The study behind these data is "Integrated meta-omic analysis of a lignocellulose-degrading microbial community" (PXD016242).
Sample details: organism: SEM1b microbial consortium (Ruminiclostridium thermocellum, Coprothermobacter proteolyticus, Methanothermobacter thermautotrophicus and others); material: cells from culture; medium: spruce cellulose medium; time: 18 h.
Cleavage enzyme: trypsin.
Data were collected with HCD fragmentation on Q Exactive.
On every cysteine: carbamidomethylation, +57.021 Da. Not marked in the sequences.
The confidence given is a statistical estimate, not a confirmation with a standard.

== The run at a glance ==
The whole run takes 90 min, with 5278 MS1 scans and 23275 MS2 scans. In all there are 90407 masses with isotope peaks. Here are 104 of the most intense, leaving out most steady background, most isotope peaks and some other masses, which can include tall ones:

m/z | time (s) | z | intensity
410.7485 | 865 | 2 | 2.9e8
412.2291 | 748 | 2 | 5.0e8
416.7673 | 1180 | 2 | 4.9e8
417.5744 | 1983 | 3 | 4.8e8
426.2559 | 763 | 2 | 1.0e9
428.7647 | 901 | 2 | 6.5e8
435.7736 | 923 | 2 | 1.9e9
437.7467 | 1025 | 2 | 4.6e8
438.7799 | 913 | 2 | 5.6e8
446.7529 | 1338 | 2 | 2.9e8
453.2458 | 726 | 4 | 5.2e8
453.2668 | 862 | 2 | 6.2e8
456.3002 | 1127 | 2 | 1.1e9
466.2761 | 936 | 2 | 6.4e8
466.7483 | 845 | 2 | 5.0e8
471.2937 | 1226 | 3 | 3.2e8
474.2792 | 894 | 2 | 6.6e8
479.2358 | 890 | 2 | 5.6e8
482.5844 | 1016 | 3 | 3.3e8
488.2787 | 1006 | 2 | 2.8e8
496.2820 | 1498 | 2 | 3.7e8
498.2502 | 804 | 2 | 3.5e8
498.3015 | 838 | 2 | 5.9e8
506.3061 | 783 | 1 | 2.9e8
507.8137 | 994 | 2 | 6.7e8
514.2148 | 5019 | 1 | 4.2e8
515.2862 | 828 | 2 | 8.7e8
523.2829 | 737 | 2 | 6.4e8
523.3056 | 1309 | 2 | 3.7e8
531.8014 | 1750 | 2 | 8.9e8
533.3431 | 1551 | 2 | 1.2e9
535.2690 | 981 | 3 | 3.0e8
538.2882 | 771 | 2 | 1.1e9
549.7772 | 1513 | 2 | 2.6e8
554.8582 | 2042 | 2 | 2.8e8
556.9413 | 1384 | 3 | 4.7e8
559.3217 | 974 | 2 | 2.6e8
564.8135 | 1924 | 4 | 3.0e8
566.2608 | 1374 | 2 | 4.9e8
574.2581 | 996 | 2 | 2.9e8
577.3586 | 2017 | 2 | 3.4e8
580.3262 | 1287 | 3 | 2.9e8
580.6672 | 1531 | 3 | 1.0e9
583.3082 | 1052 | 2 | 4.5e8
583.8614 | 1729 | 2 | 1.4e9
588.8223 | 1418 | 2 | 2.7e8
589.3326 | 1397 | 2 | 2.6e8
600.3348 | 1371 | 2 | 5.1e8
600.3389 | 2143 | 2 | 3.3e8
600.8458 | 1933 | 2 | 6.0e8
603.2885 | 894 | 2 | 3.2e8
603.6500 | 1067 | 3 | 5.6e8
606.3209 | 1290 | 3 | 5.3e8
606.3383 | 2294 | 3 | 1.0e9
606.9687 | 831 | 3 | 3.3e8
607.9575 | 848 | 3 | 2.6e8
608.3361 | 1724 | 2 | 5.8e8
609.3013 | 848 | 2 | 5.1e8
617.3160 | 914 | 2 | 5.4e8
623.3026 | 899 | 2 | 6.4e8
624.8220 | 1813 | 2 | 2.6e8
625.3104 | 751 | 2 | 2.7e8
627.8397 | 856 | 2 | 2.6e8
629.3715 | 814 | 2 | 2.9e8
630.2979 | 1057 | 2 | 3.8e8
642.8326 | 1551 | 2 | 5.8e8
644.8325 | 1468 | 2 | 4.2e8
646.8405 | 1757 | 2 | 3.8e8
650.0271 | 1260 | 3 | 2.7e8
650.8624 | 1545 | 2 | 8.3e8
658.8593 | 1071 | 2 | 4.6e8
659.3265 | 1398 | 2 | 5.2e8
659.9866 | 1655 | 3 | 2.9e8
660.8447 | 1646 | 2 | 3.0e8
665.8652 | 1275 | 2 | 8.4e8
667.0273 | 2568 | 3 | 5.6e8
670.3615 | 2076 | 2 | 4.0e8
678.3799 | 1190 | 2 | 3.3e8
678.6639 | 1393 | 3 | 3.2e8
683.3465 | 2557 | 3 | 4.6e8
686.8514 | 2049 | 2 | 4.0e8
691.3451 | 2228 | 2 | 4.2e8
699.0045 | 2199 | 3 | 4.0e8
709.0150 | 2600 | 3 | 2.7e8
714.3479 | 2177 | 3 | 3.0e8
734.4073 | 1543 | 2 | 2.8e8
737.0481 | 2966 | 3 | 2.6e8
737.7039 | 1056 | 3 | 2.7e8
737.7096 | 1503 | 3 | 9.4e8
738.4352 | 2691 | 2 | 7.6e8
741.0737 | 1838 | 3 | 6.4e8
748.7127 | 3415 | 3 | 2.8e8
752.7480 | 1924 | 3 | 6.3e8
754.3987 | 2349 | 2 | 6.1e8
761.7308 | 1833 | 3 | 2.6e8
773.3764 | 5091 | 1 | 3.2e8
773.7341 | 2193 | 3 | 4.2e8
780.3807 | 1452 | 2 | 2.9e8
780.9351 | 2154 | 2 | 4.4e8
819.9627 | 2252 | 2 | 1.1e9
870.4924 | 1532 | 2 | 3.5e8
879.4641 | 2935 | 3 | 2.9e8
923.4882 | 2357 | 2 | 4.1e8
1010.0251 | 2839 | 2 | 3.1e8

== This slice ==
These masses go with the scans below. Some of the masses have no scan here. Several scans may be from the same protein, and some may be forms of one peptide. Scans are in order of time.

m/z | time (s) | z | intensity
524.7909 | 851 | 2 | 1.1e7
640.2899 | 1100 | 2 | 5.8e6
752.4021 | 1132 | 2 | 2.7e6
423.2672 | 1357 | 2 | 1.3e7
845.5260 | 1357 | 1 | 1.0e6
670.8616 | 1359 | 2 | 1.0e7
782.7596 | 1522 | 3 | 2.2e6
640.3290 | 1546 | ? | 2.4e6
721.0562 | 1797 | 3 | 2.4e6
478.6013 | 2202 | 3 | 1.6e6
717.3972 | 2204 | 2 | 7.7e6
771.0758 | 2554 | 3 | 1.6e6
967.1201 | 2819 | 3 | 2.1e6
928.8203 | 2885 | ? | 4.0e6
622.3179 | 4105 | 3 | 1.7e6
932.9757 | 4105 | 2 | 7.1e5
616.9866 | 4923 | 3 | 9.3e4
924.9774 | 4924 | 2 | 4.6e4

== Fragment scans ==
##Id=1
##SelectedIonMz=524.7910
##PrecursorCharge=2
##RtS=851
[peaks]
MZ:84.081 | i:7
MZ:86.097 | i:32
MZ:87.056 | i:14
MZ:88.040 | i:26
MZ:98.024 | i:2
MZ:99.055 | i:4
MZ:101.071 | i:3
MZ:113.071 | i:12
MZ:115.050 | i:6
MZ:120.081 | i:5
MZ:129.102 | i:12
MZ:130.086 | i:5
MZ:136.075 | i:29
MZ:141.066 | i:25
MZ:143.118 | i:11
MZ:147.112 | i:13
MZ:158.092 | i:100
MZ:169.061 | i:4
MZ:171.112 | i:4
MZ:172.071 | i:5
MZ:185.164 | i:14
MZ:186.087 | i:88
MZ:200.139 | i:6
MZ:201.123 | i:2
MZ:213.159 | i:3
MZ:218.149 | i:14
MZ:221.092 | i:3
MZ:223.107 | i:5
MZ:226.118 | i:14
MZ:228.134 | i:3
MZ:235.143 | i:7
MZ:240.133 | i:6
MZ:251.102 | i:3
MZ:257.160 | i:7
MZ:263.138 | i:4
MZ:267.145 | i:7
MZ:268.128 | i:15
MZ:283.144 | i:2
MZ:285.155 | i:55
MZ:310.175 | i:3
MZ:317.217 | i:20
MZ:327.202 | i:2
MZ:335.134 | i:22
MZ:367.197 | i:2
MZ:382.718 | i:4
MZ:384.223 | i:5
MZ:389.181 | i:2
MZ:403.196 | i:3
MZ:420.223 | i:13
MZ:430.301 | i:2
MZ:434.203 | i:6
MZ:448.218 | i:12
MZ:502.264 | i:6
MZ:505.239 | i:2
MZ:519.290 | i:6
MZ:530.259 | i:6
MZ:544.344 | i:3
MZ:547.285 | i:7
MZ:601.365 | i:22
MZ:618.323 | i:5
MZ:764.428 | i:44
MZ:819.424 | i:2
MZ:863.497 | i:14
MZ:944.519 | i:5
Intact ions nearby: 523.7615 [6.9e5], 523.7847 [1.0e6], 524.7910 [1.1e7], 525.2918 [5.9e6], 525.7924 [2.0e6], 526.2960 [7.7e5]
Best match: NAVYGNIVAK - 99%
Source protein: Fatty acid/phospholipid synthesis protein PlsX (plsX1, B5Y749, Coprothermobacter proteolyticus)
Peak assignments: 84.081 = immonium K-NH3; 86.097 = immonium L/I; 87.056 = a1+; 129.102 = y1-H2O+; 130.086 = y1-NH3+; 136.075 = immonium Y; 143.118 = internal-AV-CO; 147.112 = y1+; 158.092 = a2+; 169.061 = b2-NH3+; 171.112 = internal-AV; 172.071 = internal-GN; 185.164 = internal-IV-CO; 186.087 = b2+; 200.139 = y2-H2O+; 201.123 = y2-NH3+; 213.159 = internal-IV; 218.149 = y2+; 221.092 = internal-YG; 228.134 = internal-NI; 235.143 = internal-VY-CO; 257.160 = a3+; 263.138 = internal-VY; 267.145 = b3-H2O+; 268.128 = b3-NH3+; 285.155 = b3+; 317.217 = y3+; 327.202 = internal-NIV; 335.134 = internal-YGN; 382.718 = y7++; 384.223 = internal-GNIV; 420.223 = a4+; 430.301 = y4+; 434.203 = internal-VYGN; 448.218 = b4+; 505.239 = b5+; 544.344 = y5+; 601.365 = y6+; 764.428 = y7+; 863.497 = y8+

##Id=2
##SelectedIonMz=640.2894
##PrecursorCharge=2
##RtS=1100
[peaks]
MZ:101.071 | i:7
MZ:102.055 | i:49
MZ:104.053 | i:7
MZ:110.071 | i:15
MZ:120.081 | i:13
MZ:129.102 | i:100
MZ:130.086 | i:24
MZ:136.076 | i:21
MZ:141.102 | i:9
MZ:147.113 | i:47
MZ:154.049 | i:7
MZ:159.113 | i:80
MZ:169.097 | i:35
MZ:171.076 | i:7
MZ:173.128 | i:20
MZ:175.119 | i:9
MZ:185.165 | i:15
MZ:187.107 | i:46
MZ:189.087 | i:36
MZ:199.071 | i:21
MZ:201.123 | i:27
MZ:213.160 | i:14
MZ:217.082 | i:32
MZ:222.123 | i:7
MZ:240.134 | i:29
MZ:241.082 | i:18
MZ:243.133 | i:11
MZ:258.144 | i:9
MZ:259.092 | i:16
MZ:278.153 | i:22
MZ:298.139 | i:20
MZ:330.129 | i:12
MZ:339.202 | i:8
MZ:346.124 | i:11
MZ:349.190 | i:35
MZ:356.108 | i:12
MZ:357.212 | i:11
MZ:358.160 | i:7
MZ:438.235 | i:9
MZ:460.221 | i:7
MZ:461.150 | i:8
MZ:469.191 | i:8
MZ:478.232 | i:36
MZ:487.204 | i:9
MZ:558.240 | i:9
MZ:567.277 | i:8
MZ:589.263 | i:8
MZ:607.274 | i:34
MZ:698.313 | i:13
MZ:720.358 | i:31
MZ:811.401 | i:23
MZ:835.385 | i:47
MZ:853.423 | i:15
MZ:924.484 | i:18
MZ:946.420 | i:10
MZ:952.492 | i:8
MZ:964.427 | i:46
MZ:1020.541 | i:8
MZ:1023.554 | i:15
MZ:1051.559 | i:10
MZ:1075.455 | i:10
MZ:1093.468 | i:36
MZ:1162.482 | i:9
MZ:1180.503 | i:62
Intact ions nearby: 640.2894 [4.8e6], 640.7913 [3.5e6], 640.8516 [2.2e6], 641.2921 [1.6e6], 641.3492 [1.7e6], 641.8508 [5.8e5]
Best match: VSEEDLEEAMK - 99%
Source protein: Fatty acid/phospholipid synthesis protein PlsX (plsX1, B5Y749, Coprothermobacter proteolyticus)
Peak assignments: 102.055 = immonium E; 104.053 = immonium M; 129.102 = y1-H2O+; 130.086 = y1-NH3+; 147.113 = y1+; 159.113 = a2+; 169.097 = b2-H2O+; 187.107 = b2+; 189.087 = internal-SE-CO; 199.071 = internal-SE-H2O; 217.082 = internal-SE; 241.082 = internal-EE-H2O; 243.133 = internal-LE; 259.092 = internal-EE; 278.153 = y2+; 298.139 = b3-H2O+; 330.129 = internal-EEA; 346.124 = internal-SEE; 349.190 = y3+; 358.160 = internal-EDL; 460.221 = y4-H2O+; 461.150 = internal-SEED; 478.232 = y4+; 487.204 = internal-EEDL; 589.263 = y5-H2O+; 607.274 = y5+; 720.358 = y6+; 835.385 = y7+; 946.420 = y8-H2O+; 964.427 = y8+; 1075.455 = y9-H2O+; 1093.468 = y9+; 1162.482 = y10-H2O+; 1180.503 = y10+

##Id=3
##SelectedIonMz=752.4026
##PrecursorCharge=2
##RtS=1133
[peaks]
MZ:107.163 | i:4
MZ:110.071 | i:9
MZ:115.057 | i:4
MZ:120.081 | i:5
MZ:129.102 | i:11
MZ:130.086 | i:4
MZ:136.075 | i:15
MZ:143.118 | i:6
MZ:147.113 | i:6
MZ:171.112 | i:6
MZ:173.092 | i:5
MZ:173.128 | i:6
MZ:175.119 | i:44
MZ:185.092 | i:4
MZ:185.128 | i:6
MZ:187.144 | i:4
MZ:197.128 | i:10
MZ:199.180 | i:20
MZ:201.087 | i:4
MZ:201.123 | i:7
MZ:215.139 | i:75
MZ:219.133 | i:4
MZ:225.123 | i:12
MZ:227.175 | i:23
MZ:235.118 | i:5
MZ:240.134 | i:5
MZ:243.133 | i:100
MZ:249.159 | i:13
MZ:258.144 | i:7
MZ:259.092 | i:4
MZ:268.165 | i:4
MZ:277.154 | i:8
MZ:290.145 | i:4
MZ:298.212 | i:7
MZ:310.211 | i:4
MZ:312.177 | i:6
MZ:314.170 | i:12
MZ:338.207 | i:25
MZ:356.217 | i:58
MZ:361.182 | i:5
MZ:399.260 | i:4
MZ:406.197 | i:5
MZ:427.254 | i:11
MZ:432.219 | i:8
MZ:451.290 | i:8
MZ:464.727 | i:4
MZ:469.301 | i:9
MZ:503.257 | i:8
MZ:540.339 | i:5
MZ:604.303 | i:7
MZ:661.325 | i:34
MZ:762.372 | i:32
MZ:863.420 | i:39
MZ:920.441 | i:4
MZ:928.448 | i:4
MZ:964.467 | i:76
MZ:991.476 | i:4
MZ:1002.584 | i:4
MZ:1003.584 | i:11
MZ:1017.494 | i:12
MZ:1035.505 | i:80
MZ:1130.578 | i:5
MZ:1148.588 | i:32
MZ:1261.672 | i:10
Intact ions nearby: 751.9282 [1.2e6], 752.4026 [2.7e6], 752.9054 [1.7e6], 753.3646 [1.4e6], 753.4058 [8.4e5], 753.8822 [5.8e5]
Best match: EILLATTTGTAAADR - 99%
Source protein: Fatty acid/phospholipid synthesis protein PlsX (plsX1, B5Y749, Coprothermobacter proteolyticus)
Peak assignments: 173.092 = internal-AT; 175.119 = y1+; 185.128 = internal-LA; 199.180 = internal-IL-CO; 215.139 = a2+; 225.123 = b2-H2O+; 227.175 = internal-IL; 243.133 = b2+; 290.145 = y2+; 298.212 = internal-LLA; 338.207 = b3-H2O+; 356.217 = b3+; 361.182 = y3+; 399.260 = internal-LLAT; 432.219 = y4+; 451.290 = b4-H2O+; 469.301 = b4+; 503.257 = y5+; 540.339 = b5+; 604.303 = y6+; 661.325 = y7+; 762.372 = y8+; 863.420 = y9+; 964.467 = y10+; 1017.494 = y11-H2O+; 1035.505 = y11+; 1130.578 = y12-H2O+; 1148.588 = y12+; 1261.672 = y13+

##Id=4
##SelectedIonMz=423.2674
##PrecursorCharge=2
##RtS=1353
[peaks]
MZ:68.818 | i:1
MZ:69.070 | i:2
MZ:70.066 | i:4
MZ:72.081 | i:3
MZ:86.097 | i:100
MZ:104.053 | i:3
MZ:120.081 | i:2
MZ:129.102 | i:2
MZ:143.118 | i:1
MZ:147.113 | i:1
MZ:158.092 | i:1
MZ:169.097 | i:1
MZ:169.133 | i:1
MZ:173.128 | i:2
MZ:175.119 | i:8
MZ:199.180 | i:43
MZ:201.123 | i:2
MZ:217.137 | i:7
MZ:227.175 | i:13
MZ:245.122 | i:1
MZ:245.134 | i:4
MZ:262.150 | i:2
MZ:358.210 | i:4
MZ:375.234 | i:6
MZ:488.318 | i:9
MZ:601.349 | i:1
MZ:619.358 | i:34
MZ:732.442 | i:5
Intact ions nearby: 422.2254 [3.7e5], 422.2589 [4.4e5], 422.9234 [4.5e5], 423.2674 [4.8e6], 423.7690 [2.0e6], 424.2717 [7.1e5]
Best match: IIMILSR - 99%
Source protein: Fatty acid/phospholipid synthesis protein PlsX (plsX1, B5Y749, Coprothermobacter proteolyticus)
Peak assignments: 86.097 = immonium L/I; 104.053 = immonium M; 158.092 = y1-NH3+; 173.128 = internal-LS-CO; 175.119 = y1+; 199.180 = a2+; 201.123 = internal-LS; 217.137 = internal-IM-CO; 227.175 = b2+; 245.122 = y2-NH3+; 245.134 = internal-IM; 262.150 = y2+; 375.234 = y3+; 488.318 = y4+; 601.349 = y5-H2O+; 619.358 = y5+; 732.442 = y6+

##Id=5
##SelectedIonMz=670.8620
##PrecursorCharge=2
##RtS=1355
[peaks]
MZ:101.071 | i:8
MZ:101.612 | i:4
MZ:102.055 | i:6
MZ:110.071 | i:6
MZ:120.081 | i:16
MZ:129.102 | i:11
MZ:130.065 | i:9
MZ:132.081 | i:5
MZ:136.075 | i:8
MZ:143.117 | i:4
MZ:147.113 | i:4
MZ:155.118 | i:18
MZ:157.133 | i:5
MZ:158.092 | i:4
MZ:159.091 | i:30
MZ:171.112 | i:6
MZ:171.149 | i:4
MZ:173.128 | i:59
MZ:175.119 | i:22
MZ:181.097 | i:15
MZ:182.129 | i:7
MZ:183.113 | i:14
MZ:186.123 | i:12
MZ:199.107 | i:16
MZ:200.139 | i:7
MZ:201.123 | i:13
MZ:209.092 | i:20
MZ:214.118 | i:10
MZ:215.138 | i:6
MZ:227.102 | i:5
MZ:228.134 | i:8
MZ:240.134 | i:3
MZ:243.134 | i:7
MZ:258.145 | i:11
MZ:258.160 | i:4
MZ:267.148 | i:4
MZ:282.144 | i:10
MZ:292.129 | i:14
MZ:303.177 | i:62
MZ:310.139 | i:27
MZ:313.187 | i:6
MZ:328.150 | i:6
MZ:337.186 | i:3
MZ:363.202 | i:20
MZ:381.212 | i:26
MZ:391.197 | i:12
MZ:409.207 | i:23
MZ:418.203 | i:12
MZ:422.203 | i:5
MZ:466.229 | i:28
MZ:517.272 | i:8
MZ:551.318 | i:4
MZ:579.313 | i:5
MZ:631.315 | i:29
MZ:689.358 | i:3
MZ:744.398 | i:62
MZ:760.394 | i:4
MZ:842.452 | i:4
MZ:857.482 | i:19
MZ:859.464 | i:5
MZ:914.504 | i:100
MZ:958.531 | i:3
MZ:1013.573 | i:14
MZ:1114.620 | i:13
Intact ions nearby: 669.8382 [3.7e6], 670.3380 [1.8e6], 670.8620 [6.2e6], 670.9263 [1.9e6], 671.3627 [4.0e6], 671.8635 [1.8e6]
Best match: EPTVGILNVDGAR - 99%
Source protein: Fatty acid/phospholipid synthesis protein PlsX (plsX1, B5Y749, Coprothermobacter proteolyticus)
Peak assignments: 102.055 = a1+; 143.117 = internal-GI-CO; 158.092 = y1-NH3+; 171.112 = internal-GI; 173.128 = internal-TV-CO; 175.119 = y1+; 183.113 = internal-TV-H2O; 186.123 = internal-NV-CO; 199.107 = a2+; 200.139 = internal-LN-CO; 201.123 = internal-TV; 209.092 = b2-H2O+; 214.118 = internal-NV; 227.102 = b2+; 228.134 = internal-LN; 240.134 = internal-TVG-H2O; 258.145 = internal-TVG; 303.177 = y3+; 310.139 = b3-H2O+; 328.150 = b3+; 409.207 = b4-H2O+; 418.203 = y4+; 466.229 = b5-H2O+; 517.272 = y5+; 579.313 = b6-H2O+; 631.315 = y6+; 744.398 = y7+; 857.482 = y8+; 914.504 = y9+; 1013.573 = y10+; 1114.620 = y11+

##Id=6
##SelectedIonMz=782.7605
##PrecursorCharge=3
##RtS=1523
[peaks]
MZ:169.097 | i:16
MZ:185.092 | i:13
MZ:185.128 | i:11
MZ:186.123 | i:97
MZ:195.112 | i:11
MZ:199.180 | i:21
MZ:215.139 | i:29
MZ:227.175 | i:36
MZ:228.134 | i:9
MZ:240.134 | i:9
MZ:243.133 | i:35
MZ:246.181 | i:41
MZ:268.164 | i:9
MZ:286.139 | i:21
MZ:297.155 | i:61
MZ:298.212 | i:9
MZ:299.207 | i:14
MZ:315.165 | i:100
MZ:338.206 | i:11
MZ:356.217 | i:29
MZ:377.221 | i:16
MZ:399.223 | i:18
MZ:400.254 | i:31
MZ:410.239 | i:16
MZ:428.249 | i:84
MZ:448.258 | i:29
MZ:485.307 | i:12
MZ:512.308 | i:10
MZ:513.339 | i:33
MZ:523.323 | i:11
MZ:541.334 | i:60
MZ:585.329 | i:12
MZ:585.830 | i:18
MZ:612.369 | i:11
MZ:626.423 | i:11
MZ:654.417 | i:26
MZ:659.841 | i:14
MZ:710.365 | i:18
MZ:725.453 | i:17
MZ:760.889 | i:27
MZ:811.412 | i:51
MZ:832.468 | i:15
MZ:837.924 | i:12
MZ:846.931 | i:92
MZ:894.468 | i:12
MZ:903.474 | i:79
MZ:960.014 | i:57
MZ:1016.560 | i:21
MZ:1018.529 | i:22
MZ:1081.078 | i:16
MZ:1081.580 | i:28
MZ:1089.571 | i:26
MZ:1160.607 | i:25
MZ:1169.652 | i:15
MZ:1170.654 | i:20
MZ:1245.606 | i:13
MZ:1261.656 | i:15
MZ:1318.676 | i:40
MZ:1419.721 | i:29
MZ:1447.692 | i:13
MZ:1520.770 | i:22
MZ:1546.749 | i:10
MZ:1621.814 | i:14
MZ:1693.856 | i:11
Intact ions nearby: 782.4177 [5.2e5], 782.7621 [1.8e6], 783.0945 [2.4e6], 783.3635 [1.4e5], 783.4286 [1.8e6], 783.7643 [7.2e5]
Best match: GKEILLATTTGTAAADRVEAMVK - 99%
Source protein: Fatty acid/phospholipid synthesis protein PlsX (plsX1, B5Y749, Coprothermobacter proteolyticus)
Peak assignments: 169.097 = b2-NH3+; 185.128 = internal-LA; 186.123 = b2+; 199.180 = internal-IL-CO; 215.139 = internal-EI-CO; 227.175 = internal-IL; 243.133 = internal-EI; 246.181 = y2+; 297.155 = b3-H2O+; 298.212 = internal-LLA; 315.165 = b3+; 338.206 = internal-EIL-H2O; 356.217 = internal-EIL; 377.221 = y3+; 400.254 = a4+; 410.239 = b4-H2O+; 428.249 = b4+; 448.258 = y4+; 513.339 = a5+; 523.323 = b5-H2O+; 541.334 = b5+; 626.423 = a6+; 654.417 = b6+; 659.841 = y13++; 710.365 = y14++; 725.453 = b7+; 760.889 = y15++; 811.412 = y16++; 832.468 = y7+; 837.924 = y17-H2O++; 846.931 = y17++; 894.468 = y18-H2O++; 903.474 = y18++; 960.014 = y19++; 1016.560 = y20++; 1018.529 = y9+; 1081.078 = y21++; 1081.580 = y21++ isotope; 1089.571 = y10+; 1160.607 = y11+; 1261.656 = y12+; 1318.676 = y13+; 1419.721 = y14+; 1520.770 = y15+; 1621.814 = y16+

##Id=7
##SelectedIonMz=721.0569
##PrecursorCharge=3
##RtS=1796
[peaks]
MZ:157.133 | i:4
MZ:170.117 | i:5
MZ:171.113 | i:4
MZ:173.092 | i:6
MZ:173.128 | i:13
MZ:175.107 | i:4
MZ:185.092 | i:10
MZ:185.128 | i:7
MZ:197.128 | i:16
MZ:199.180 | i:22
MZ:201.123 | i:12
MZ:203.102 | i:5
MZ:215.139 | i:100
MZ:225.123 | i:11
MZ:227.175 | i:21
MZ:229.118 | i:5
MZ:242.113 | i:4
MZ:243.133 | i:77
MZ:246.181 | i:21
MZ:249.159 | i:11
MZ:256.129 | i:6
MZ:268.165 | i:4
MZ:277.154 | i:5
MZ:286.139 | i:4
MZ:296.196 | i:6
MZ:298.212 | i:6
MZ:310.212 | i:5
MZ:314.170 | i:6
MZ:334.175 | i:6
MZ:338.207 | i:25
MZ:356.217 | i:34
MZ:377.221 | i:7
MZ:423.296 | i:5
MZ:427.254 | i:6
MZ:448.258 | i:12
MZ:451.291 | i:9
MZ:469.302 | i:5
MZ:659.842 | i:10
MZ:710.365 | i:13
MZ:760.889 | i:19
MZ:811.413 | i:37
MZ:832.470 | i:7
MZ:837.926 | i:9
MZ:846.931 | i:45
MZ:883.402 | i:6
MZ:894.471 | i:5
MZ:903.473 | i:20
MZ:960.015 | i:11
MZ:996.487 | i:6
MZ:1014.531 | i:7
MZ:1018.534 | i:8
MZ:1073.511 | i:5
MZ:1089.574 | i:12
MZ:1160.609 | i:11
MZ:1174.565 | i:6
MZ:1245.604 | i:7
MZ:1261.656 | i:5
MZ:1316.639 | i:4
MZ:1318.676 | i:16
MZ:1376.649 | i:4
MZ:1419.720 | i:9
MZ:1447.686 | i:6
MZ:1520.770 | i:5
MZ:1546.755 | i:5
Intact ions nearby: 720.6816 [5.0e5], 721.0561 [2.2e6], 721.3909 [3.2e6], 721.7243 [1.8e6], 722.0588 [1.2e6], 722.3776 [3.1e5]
Against scan 6, the neutral mass is about 185.11 Da lighter. Shared peaks include scan 6's y14+, y14++, y15+, y15++, y16++, y17++, y18++ and y19++. Moved by the same mass: that scan's b4+ to 243.133 (b2+ here), b5+ to 356.217 (b3+ here), b6+ to 469.302 (b4+ here).
Best match: EILLATTTGTAAADRVEAMVK - 99%
Source protein: Fatty acid/phospholipid synthesis protein PlsX (plsX1, B5Y749, Coprothermobacter proteolyticus)
Peak assignments: 157.133 = internal-LA-CO; 173.092 = internal-AT; 175.107 = internal-TT-CO; 185.092 = internal-TT-H2O; 185.128 = internal-LA; 199.180 = internal-IL-CO; 201.123 = internal-VE-CO; 203.102 = internal-TT; 215.139 = a2+; 225.123 = b2-H2O+; 227.175 = internal-IL; 229.118 = internal-VE; 243.133 = b2+; 246.181 = y2+; 298.212 = internal-LLA; 338.207 = b3-H2O+; 356.217 = b3+; 377.221 = y3+; 448.258 = y4+; 451.291 = b4-H2O+; 469.302 = b4+; 659.842 = y13++; 710.365 = y14++; 760.889 = y15++; 811.413 = y16++; 832.470 = y7+; 837.926 = y17-H2O++; 846.931 = y17++; 894.471 = y18-H2O++; 903.473 = y18++; 960.015 = y19++; 1018.534 = y9+; 1089.574 = y10+; 1160.609 = y11+; 1261.656 = y12+; 1318.676 = y13+; 1419.720 = y14+; 1520.770 = y15+

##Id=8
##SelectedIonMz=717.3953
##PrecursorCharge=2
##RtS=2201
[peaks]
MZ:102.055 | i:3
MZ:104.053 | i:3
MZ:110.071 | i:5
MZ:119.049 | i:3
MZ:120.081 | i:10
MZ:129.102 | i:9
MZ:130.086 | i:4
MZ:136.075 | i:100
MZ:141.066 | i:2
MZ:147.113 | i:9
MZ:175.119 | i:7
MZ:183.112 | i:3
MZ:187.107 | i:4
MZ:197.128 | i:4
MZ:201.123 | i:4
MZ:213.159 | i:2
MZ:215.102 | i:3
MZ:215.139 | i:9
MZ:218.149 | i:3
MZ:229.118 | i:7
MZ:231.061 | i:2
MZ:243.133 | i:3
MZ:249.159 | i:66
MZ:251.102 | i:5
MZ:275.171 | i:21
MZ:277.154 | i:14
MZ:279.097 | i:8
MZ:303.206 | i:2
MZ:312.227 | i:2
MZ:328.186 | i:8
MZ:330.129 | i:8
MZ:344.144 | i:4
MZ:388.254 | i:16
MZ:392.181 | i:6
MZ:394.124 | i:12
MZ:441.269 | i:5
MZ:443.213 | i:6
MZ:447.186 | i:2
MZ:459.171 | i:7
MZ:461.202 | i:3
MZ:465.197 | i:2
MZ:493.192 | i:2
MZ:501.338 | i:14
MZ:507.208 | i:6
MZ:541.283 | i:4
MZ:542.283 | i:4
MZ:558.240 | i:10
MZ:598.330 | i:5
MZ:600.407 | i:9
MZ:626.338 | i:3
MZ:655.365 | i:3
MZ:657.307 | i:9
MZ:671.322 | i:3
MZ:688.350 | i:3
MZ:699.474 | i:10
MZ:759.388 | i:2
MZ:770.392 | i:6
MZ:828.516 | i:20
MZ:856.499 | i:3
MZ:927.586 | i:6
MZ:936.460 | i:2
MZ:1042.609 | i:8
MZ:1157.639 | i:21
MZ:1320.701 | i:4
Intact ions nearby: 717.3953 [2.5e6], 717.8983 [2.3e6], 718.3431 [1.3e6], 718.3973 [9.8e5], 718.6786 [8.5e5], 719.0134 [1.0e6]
Best match: LYDDVEVVLIGAK - 99%
Source protein: Fatty acid/phospholipid synthesis protein PlsX (plsX1, B5Y749, Coprothermobacter proteolyticus)
Peak assignments: 102.055 = immonium E; 129.102 = y1-H2O+; 130.086 = y1-NH3+; 136.075 = immonium Y; 147.113 = y1+; 187.107 = internal-DV-CO; 201.123 = y2-NH3+; 213.159 = internal-VL; 215.102 = internal-DV; 218.149 = y2+; 229.118 = internal-VE; 231.061 = internal-DD; 249.159 = a2+; 251.102 = internal-YD-CO; 275.171 = y3+; 277.154 = b2+; 279.097 = internal-YD; 312.227 = internal-VVL; 328.186 = internal-VEV; 330.129 = internal-DDV; 344.144 = internal-DVE; 388.254 = y4+; 392.181 = b3+; 394.124 = internal-YDD; 441.269 = internal-EVVL; 443.213 = internal-DVEV; 459.171 = internal-DDVE; 493.192 = internal-YDDV; 501.338 = y5+; 507.208 = b4+; 600.407 = y6+; 699.474 = y7+; 828.516 = y8+; 927.586 = y9+; 1042.609 = y10+; 1157.639 = y11+; 1320.701 = y12+

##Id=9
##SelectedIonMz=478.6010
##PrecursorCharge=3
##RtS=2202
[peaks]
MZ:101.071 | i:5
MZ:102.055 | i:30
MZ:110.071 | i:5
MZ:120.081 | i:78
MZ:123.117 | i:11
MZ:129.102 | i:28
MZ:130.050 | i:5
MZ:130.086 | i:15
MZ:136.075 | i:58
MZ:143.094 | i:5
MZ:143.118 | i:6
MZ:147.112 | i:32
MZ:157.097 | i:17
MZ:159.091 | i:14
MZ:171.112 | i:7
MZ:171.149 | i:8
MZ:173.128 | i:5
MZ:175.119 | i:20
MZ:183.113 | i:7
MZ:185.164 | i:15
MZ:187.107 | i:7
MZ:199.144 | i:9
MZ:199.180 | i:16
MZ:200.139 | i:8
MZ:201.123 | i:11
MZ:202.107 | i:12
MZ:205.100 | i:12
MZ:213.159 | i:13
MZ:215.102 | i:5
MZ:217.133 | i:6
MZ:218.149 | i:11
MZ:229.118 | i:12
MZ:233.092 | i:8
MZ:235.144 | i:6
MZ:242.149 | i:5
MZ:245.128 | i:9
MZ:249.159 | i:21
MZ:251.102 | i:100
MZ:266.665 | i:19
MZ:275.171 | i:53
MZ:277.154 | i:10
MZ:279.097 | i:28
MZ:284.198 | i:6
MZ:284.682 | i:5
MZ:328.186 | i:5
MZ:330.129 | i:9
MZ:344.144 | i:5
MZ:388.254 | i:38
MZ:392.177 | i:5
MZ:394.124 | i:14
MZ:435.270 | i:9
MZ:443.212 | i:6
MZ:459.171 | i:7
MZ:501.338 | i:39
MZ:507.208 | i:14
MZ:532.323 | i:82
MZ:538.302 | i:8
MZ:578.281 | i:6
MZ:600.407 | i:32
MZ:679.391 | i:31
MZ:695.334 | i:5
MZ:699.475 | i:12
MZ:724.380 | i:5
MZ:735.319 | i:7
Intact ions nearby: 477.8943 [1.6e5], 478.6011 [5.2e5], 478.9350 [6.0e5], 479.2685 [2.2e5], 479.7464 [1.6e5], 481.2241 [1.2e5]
Same neutral mass as scan 8, in a different charge state and at about the same time. Shared peaks include scan 8's b4+, y1+, y2+, y3+, y4+, y5+, y6+ and y7+.
Best match: LYDDVEVVLIGAK - 99%
Source protein: Fatty acid/phospholipid synthesis protein PlsX (plsX1, B5Y749, Coprothermobacter proteolyticus)
Peak assignments: 102.055 = immonium E; 129.102 = y1-H2O+; 130.086 = y1-NH3+; 136.075 = immonium Y; 147.112 = y1+; 200.139 = y2-H2O+; 201.123 = y2-NH3+; 218.149 = y2+; 242.149 = internal-IGA; 249.159 = a2+; 275.171 = y3+; 277.154 = b2+; 284.198 = internal-LIG; 328.186 = internal-VEV; 330.129 = internal-DDV; 344.144 = internal-DVE; 388.254 = y4+; 392.177 = b3+; 394.124 = internal-YDD; 443.212 = internal-DVEV; 459.171 = internal-DDVE; 501.338 = y5+; 507.208 = b4+; 600.407 = y6+; 699.475 = y7+; 735.319 = b6+

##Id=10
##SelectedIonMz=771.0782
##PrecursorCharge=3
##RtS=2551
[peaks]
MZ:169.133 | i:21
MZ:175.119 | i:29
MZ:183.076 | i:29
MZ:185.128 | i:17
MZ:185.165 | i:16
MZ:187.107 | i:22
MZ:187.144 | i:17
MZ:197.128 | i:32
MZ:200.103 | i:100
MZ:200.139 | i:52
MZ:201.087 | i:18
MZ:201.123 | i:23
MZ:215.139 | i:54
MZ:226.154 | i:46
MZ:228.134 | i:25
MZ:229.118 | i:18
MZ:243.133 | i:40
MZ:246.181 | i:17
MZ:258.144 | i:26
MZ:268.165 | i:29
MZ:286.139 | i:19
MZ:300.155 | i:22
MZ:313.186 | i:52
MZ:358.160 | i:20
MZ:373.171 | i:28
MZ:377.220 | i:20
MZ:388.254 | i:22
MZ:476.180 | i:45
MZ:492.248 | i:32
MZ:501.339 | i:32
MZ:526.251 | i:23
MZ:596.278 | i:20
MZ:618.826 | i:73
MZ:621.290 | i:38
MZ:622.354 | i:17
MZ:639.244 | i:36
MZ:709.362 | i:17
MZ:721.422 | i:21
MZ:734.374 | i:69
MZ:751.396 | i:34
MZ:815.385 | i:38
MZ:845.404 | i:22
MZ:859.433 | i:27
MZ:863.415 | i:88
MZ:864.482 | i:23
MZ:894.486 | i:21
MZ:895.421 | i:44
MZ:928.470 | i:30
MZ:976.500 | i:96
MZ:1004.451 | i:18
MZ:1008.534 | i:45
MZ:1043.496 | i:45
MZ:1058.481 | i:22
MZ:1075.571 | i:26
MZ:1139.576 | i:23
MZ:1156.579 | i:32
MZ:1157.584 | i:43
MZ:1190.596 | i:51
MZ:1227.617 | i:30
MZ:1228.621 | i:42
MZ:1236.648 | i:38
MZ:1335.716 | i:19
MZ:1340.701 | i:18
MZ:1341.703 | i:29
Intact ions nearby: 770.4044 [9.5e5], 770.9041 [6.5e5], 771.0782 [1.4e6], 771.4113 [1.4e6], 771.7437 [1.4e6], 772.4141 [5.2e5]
Best match: PKPVAEEISGIDVLELEDMVK - 99%
Source protein: Fatty acid/phospholipid synthesis protein PlsX (plsX1, B5Y749, Coprothermobacter proteolyticus)
Peak assignments: 226.154 = b2+; 246.181 = y2+; 258.144 = internal-ISG; 268.165 = internal-PVA; 286.139 = internal-GID; 300.155 = internal-VAE; 358.160 = internal-LED; 373.171 = internal-SGID; 377.220 = y3+; 492.248 = y4+; 526.251 = internal-PVAEE; 618.826 = b12++; 621.290 = y5+; 622.354 = b6+; 734.374 = y6+; 751.396 = b7+; 845.404 = y7-H2O+; 863.415 = y7+; 864.482 = b8+; 976.500 = y8+; 1008.534 = b10+; 1075.571 = y9+; 1190.596 = y10+; 1236.648 = b12+; 1335.716 = b13+

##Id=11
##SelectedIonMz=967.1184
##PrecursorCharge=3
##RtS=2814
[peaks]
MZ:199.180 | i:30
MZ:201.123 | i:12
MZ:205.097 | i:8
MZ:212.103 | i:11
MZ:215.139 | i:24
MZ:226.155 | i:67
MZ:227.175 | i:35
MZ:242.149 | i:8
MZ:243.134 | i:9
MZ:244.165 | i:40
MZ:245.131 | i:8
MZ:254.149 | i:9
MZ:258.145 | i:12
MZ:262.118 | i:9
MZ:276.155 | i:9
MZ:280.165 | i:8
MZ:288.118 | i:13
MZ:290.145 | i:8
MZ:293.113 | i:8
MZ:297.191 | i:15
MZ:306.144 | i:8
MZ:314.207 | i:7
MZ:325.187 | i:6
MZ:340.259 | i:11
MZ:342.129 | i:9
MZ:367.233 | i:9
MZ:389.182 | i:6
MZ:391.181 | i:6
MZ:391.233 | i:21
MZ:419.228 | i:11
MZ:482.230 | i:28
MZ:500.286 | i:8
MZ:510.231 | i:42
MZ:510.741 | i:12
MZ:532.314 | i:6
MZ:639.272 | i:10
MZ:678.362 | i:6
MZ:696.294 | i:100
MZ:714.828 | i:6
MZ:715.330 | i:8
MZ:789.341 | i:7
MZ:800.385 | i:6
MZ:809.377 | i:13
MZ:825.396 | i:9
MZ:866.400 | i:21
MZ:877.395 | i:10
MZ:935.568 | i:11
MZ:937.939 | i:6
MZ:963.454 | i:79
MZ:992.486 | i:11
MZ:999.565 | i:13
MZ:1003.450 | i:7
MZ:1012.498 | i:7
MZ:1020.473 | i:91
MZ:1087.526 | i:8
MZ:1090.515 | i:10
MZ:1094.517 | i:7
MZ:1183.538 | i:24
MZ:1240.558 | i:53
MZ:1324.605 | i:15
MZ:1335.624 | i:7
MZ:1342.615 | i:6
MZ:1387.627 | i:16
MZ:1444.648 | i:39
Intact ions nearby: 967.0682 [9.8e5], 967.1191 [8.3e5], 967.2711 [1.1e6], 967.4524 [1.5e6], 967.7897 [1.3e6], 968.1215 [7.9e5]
Best match: ILSAFTTGGDYESIGFGYGPGIGEGYDR - 99%
Source protein: Fatty acid/phospholipid synthesis protein PlsX (plsX1, B5Y749, Coprothermobacter proteolyticus)
Peak assignments: 199.180 = a2+; 201.123 = internal-LS; 205.097 = internal-GF; 212.103 = internal-GPG; 227.175 = b2+; 258.145 = internal-SIG; 262.118 = internal-GFG; 290.145 = y2+; 293.113 = internal-YE; 306.144 = internal-SAF; 314.207 = b3+; 325.187 = internal-GPGI; 367.233 = b4-H2O+; 419.228 = internal-LSAF; 482.230 = y9++; 510.231 = y4+; 510.741 = y10++; 532.314 = b5+; 639.272 = y5+; 696.294 = y6+; 809.377 = y7+; 866.400 = y8+; 963.454 = y9+; 1003.450 = y10-NH3+; 1020.473 = y10+; 1183.538 = y11+; 1240.558 = y12+; 1324.605 = b13-H2O+; 1342.615 = b13+; 1387.627 = y13+; 1444.648 = y14+

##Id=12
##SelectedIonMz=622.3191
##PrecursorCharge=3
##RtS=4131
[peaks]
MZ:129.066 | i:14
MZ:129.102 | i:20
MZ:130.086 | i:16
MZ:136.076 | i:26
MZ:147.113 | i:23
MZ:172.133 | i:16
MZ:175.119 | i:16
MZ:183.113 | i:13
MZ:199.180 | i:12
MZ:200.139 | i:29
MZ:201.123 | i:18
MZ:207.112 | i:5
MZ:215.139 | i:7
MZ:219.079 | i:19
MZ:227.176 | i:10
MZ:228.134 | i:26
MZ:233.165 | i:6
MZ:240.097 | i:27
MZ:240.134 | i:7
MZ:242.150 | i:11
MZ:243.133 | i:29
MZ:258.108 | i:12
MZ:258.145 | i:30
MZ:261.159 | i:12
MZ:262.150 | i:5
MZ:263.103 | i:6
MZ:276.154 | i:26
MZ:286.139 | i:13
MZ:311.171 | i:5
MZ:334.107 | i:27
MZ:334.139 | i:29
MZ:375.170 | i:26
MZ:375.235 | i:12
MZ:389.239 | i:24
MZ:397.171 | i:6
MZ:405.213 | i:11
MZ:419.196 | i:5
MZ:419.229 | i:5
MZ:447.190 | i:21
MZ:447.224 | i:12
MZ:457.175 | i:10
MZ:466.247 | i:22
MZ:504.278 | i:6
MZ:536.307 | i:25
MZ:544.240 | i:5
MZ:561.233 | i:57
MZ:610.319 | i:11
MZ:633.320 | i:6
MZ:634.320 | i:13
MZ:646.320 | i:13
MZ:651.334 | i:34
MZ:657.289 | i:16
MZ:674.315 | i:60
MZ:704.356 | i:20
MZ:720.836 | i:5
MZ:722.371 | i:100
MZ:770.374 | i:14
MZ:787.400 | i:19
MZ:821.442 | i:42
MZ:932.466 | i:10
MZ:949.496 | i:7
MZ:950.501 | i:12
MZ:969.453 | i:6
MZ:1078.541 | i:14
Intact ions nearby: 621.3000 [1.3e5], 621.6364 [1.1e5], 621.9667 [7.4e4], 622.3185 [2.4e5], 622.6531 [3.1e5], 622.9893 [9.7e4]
Best match: NLM(ox)ADILEQVADFLEK - 99%
Source protein: Fatty acid/phospholipid synthesis protein PlsX (plsX1, B5Y749, Coprothermobacter proteolyticus)
Peak assignments: 129.102 = y1-H2O+; 130.086 = y1-NH3+; 147.113 = y1+; 199.180 = internal-IL-CO; 200.139 = a2+; 215.139 = internal-LE-CO; 219.079 = internal-M(ox)A; 227.176 = internal-IL; 228.134 = b2+; 233.165 = internal-FL-CO; 240.097 = internal-EQ-H2O; 243.133 = internal-LE; 258.108 = internal-EQ; 258.145 = y2-H2O+; 261.159 = internal-FL; 263.103 = internal-DF; 276.154 = y2+; 286.139 = internal-VAD; 311.171 = b3-CH4SO+; 334.107 = internal-M(ox)AD; 334.139 = internal-ADF; 375.170 = b3+; 389.239 = y3+; 447.190 = internal-LM(ox)AD; 447.224 = internal-ADFL; 466.247 = y8-H2O++; 536.307 = y4+; 561.233 = b5+; 610.319 = b6-CH4SO+; 633.320 = y5-H2O+; 646.320 = a6+; 651.334 = y5+; 657.289 = b6-NH3+; 674.315 = b6+; 704.356 = y6-H2O+; 722.371 = y6+; 770.374 = b7-NH3+; 787.400 = b7+; 821.442 = y7+; 932.466 = y8-NH3+; 949.496 = y8+; 1078.541 = y9+

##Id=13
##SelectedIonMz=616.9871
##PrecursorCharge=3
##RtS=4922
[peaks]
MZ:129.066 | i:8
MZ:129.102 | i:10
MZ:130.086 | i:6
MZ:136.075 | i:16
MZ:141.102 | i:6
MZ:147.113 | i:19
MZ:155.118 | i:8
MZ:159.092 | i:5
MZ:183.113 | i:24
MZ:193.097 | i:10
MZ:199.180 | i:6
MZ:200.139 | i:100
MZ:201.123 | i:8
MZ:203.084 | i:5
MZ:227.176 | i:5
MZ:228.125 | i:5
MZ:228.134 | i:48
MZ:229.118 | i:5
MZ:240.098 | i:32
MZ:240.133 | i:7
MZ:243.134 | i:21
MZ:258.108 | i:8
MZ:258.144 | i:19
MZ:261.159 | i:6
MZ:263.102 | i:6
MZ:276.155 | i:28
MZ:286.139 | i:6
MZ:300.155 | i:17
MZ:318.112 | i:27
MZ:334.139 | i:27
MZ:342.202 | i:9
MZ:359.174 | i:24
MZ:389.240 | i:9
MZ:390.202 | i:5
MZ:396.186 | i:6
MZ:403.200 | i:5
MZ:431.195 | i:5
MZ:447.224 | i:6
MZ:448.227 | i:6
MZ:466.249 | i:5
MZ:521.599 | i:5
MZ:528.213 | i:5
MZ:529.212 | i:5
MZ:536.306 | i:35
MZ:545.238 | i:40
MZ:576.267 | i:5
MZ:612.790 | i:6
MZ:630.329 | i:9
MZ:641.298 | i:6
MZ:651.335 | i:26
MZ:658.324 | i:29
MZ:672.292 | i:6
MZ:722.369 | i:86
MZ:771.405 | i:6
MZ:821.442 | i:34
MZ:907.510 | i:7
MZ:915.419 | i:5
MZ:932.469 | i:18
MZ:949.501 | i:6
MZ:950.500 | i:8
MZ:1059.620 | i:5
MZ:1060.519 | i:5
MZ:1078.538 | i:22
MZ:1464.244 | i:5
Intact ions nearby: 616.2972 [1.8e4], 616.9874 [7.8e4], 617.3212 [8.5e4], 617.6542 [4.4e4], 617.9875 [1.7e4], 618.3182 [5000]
Against scan 12, this peptide measures about 16.00 Da lighter. Shared peaks include that scan's y2+, y3+, y4+, y5+, y6+, y7+, y8+ and y9+. Shifted by that mass: scan 12's b3+ to 359.174, b5+ to 545.238, b6+ to 658.324, b7+ to 771.405.
Best match: NLMADILEQVADFLEK - 99%
Source protein: Fatty acid/phospholipid synthesis protein PlsX (plsX1, B5Y749, Coprothermobacter proteolyticus)
Peak assignments: 129.102 = y1-H2O+; 130.086 = y1-NH3+; 147.113 = y1+; 199.180 = internal-IL-CO; 200.139 = a2+; 201.123 = internal-DI-CO; 203.084 = internal-MA; 227.176 = internal-IL; 228.134 = b2+; 229.118 = internal-DI; 240.098 = internal-EQ-H2O; 243.134 = internal-LE; 258.108 = internal-EQ; 258.144 = y2-H2O+; 261.159 = internal-FL; 263.102 = internal-DF; 276.155 = y2+; 286.139 = internal-VAD; 300.155 = internal-ADI; 318.112 = internal-MAD; 334.139 = internal-ADF; 342.202 = internal-DIL; 359.174 = b3+; 389.240 = y3+; 390.202 = internal-FLE; 431.195 = internal-LMAD; 447.224 = internal-ADFL; 466.249 = y8-H2O++; 528.213 = b5-NH3+; 536.306 = y4+; 545.238 = b5+; 630.329 = a6+; 641.298 = b6-NH3+; 651.335 = y5+; 658.324 = b6+; 722.369 = y6+; 771.405 = b7+; 821.442 = y7+; 932.469 = y8-NH3+; 949.501 = y8+; 1060.519 = y9-H2O+; 1078.538 = y9+

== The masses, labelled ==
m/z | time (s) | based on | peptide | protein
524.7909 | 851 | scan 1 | NAVYGNIVAK | plsX1
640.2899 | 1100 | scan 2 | VSEEDLEEAMK | plsX1
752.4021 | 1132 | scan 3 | EILLATTTGTAAADR | plsX1
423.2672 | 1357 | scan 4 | IIMILSR | plsX1
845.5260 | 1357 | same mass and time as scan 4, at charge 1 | IIMILSR | plsX1
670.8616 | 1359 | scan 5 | EPTVGILNVDGAR | plsX1
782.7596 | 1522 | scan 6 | GKEILLATTTGTAAADRVEAMVK | plsX1
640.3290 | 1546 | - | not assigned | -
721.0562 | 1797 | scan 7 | EILLATTTGTAAADRVEAMVK | plsX1
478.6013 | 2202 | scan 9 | LYDDVEVVLIGAK | plsX1
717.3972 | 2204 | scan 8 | LYDDVEVVLIGAK | plsX1
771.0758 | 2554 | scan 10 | PKPVAEEISGIDVLELEDMVK | plsX1
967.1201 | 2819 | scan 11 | ILSAFTTGGDYESIGFGYGPGIGEGYDR | plsX1
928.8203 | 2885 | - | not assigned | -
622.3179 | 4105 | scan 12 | NLM(ox)ADILEQVADFLEK | plsX1
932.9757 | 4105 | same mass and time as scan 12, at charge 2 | NLM(ox)ADILEQVADFLEK | plsX1
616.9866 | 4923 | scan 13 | NLMADILEQVADFLEK | plsX1
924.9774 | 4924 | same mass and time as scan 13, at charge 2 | NLMADILEQVADFLEK | plsX1

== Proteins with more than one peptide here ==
- Scans 1, 2, 3, 4, 5, 6, 7, 8, 9, 10, 11, 12 and 13: 11 peptides of Fatty acid/phospholipid synthesis protein PlsX (plsX1, B5Y749, Coprothermobacter proteolyticus). These scans cover residues 4-19, 52-64, 119-151, 157-169, 225-259, 320-340 and 362-372 of its 379 residues.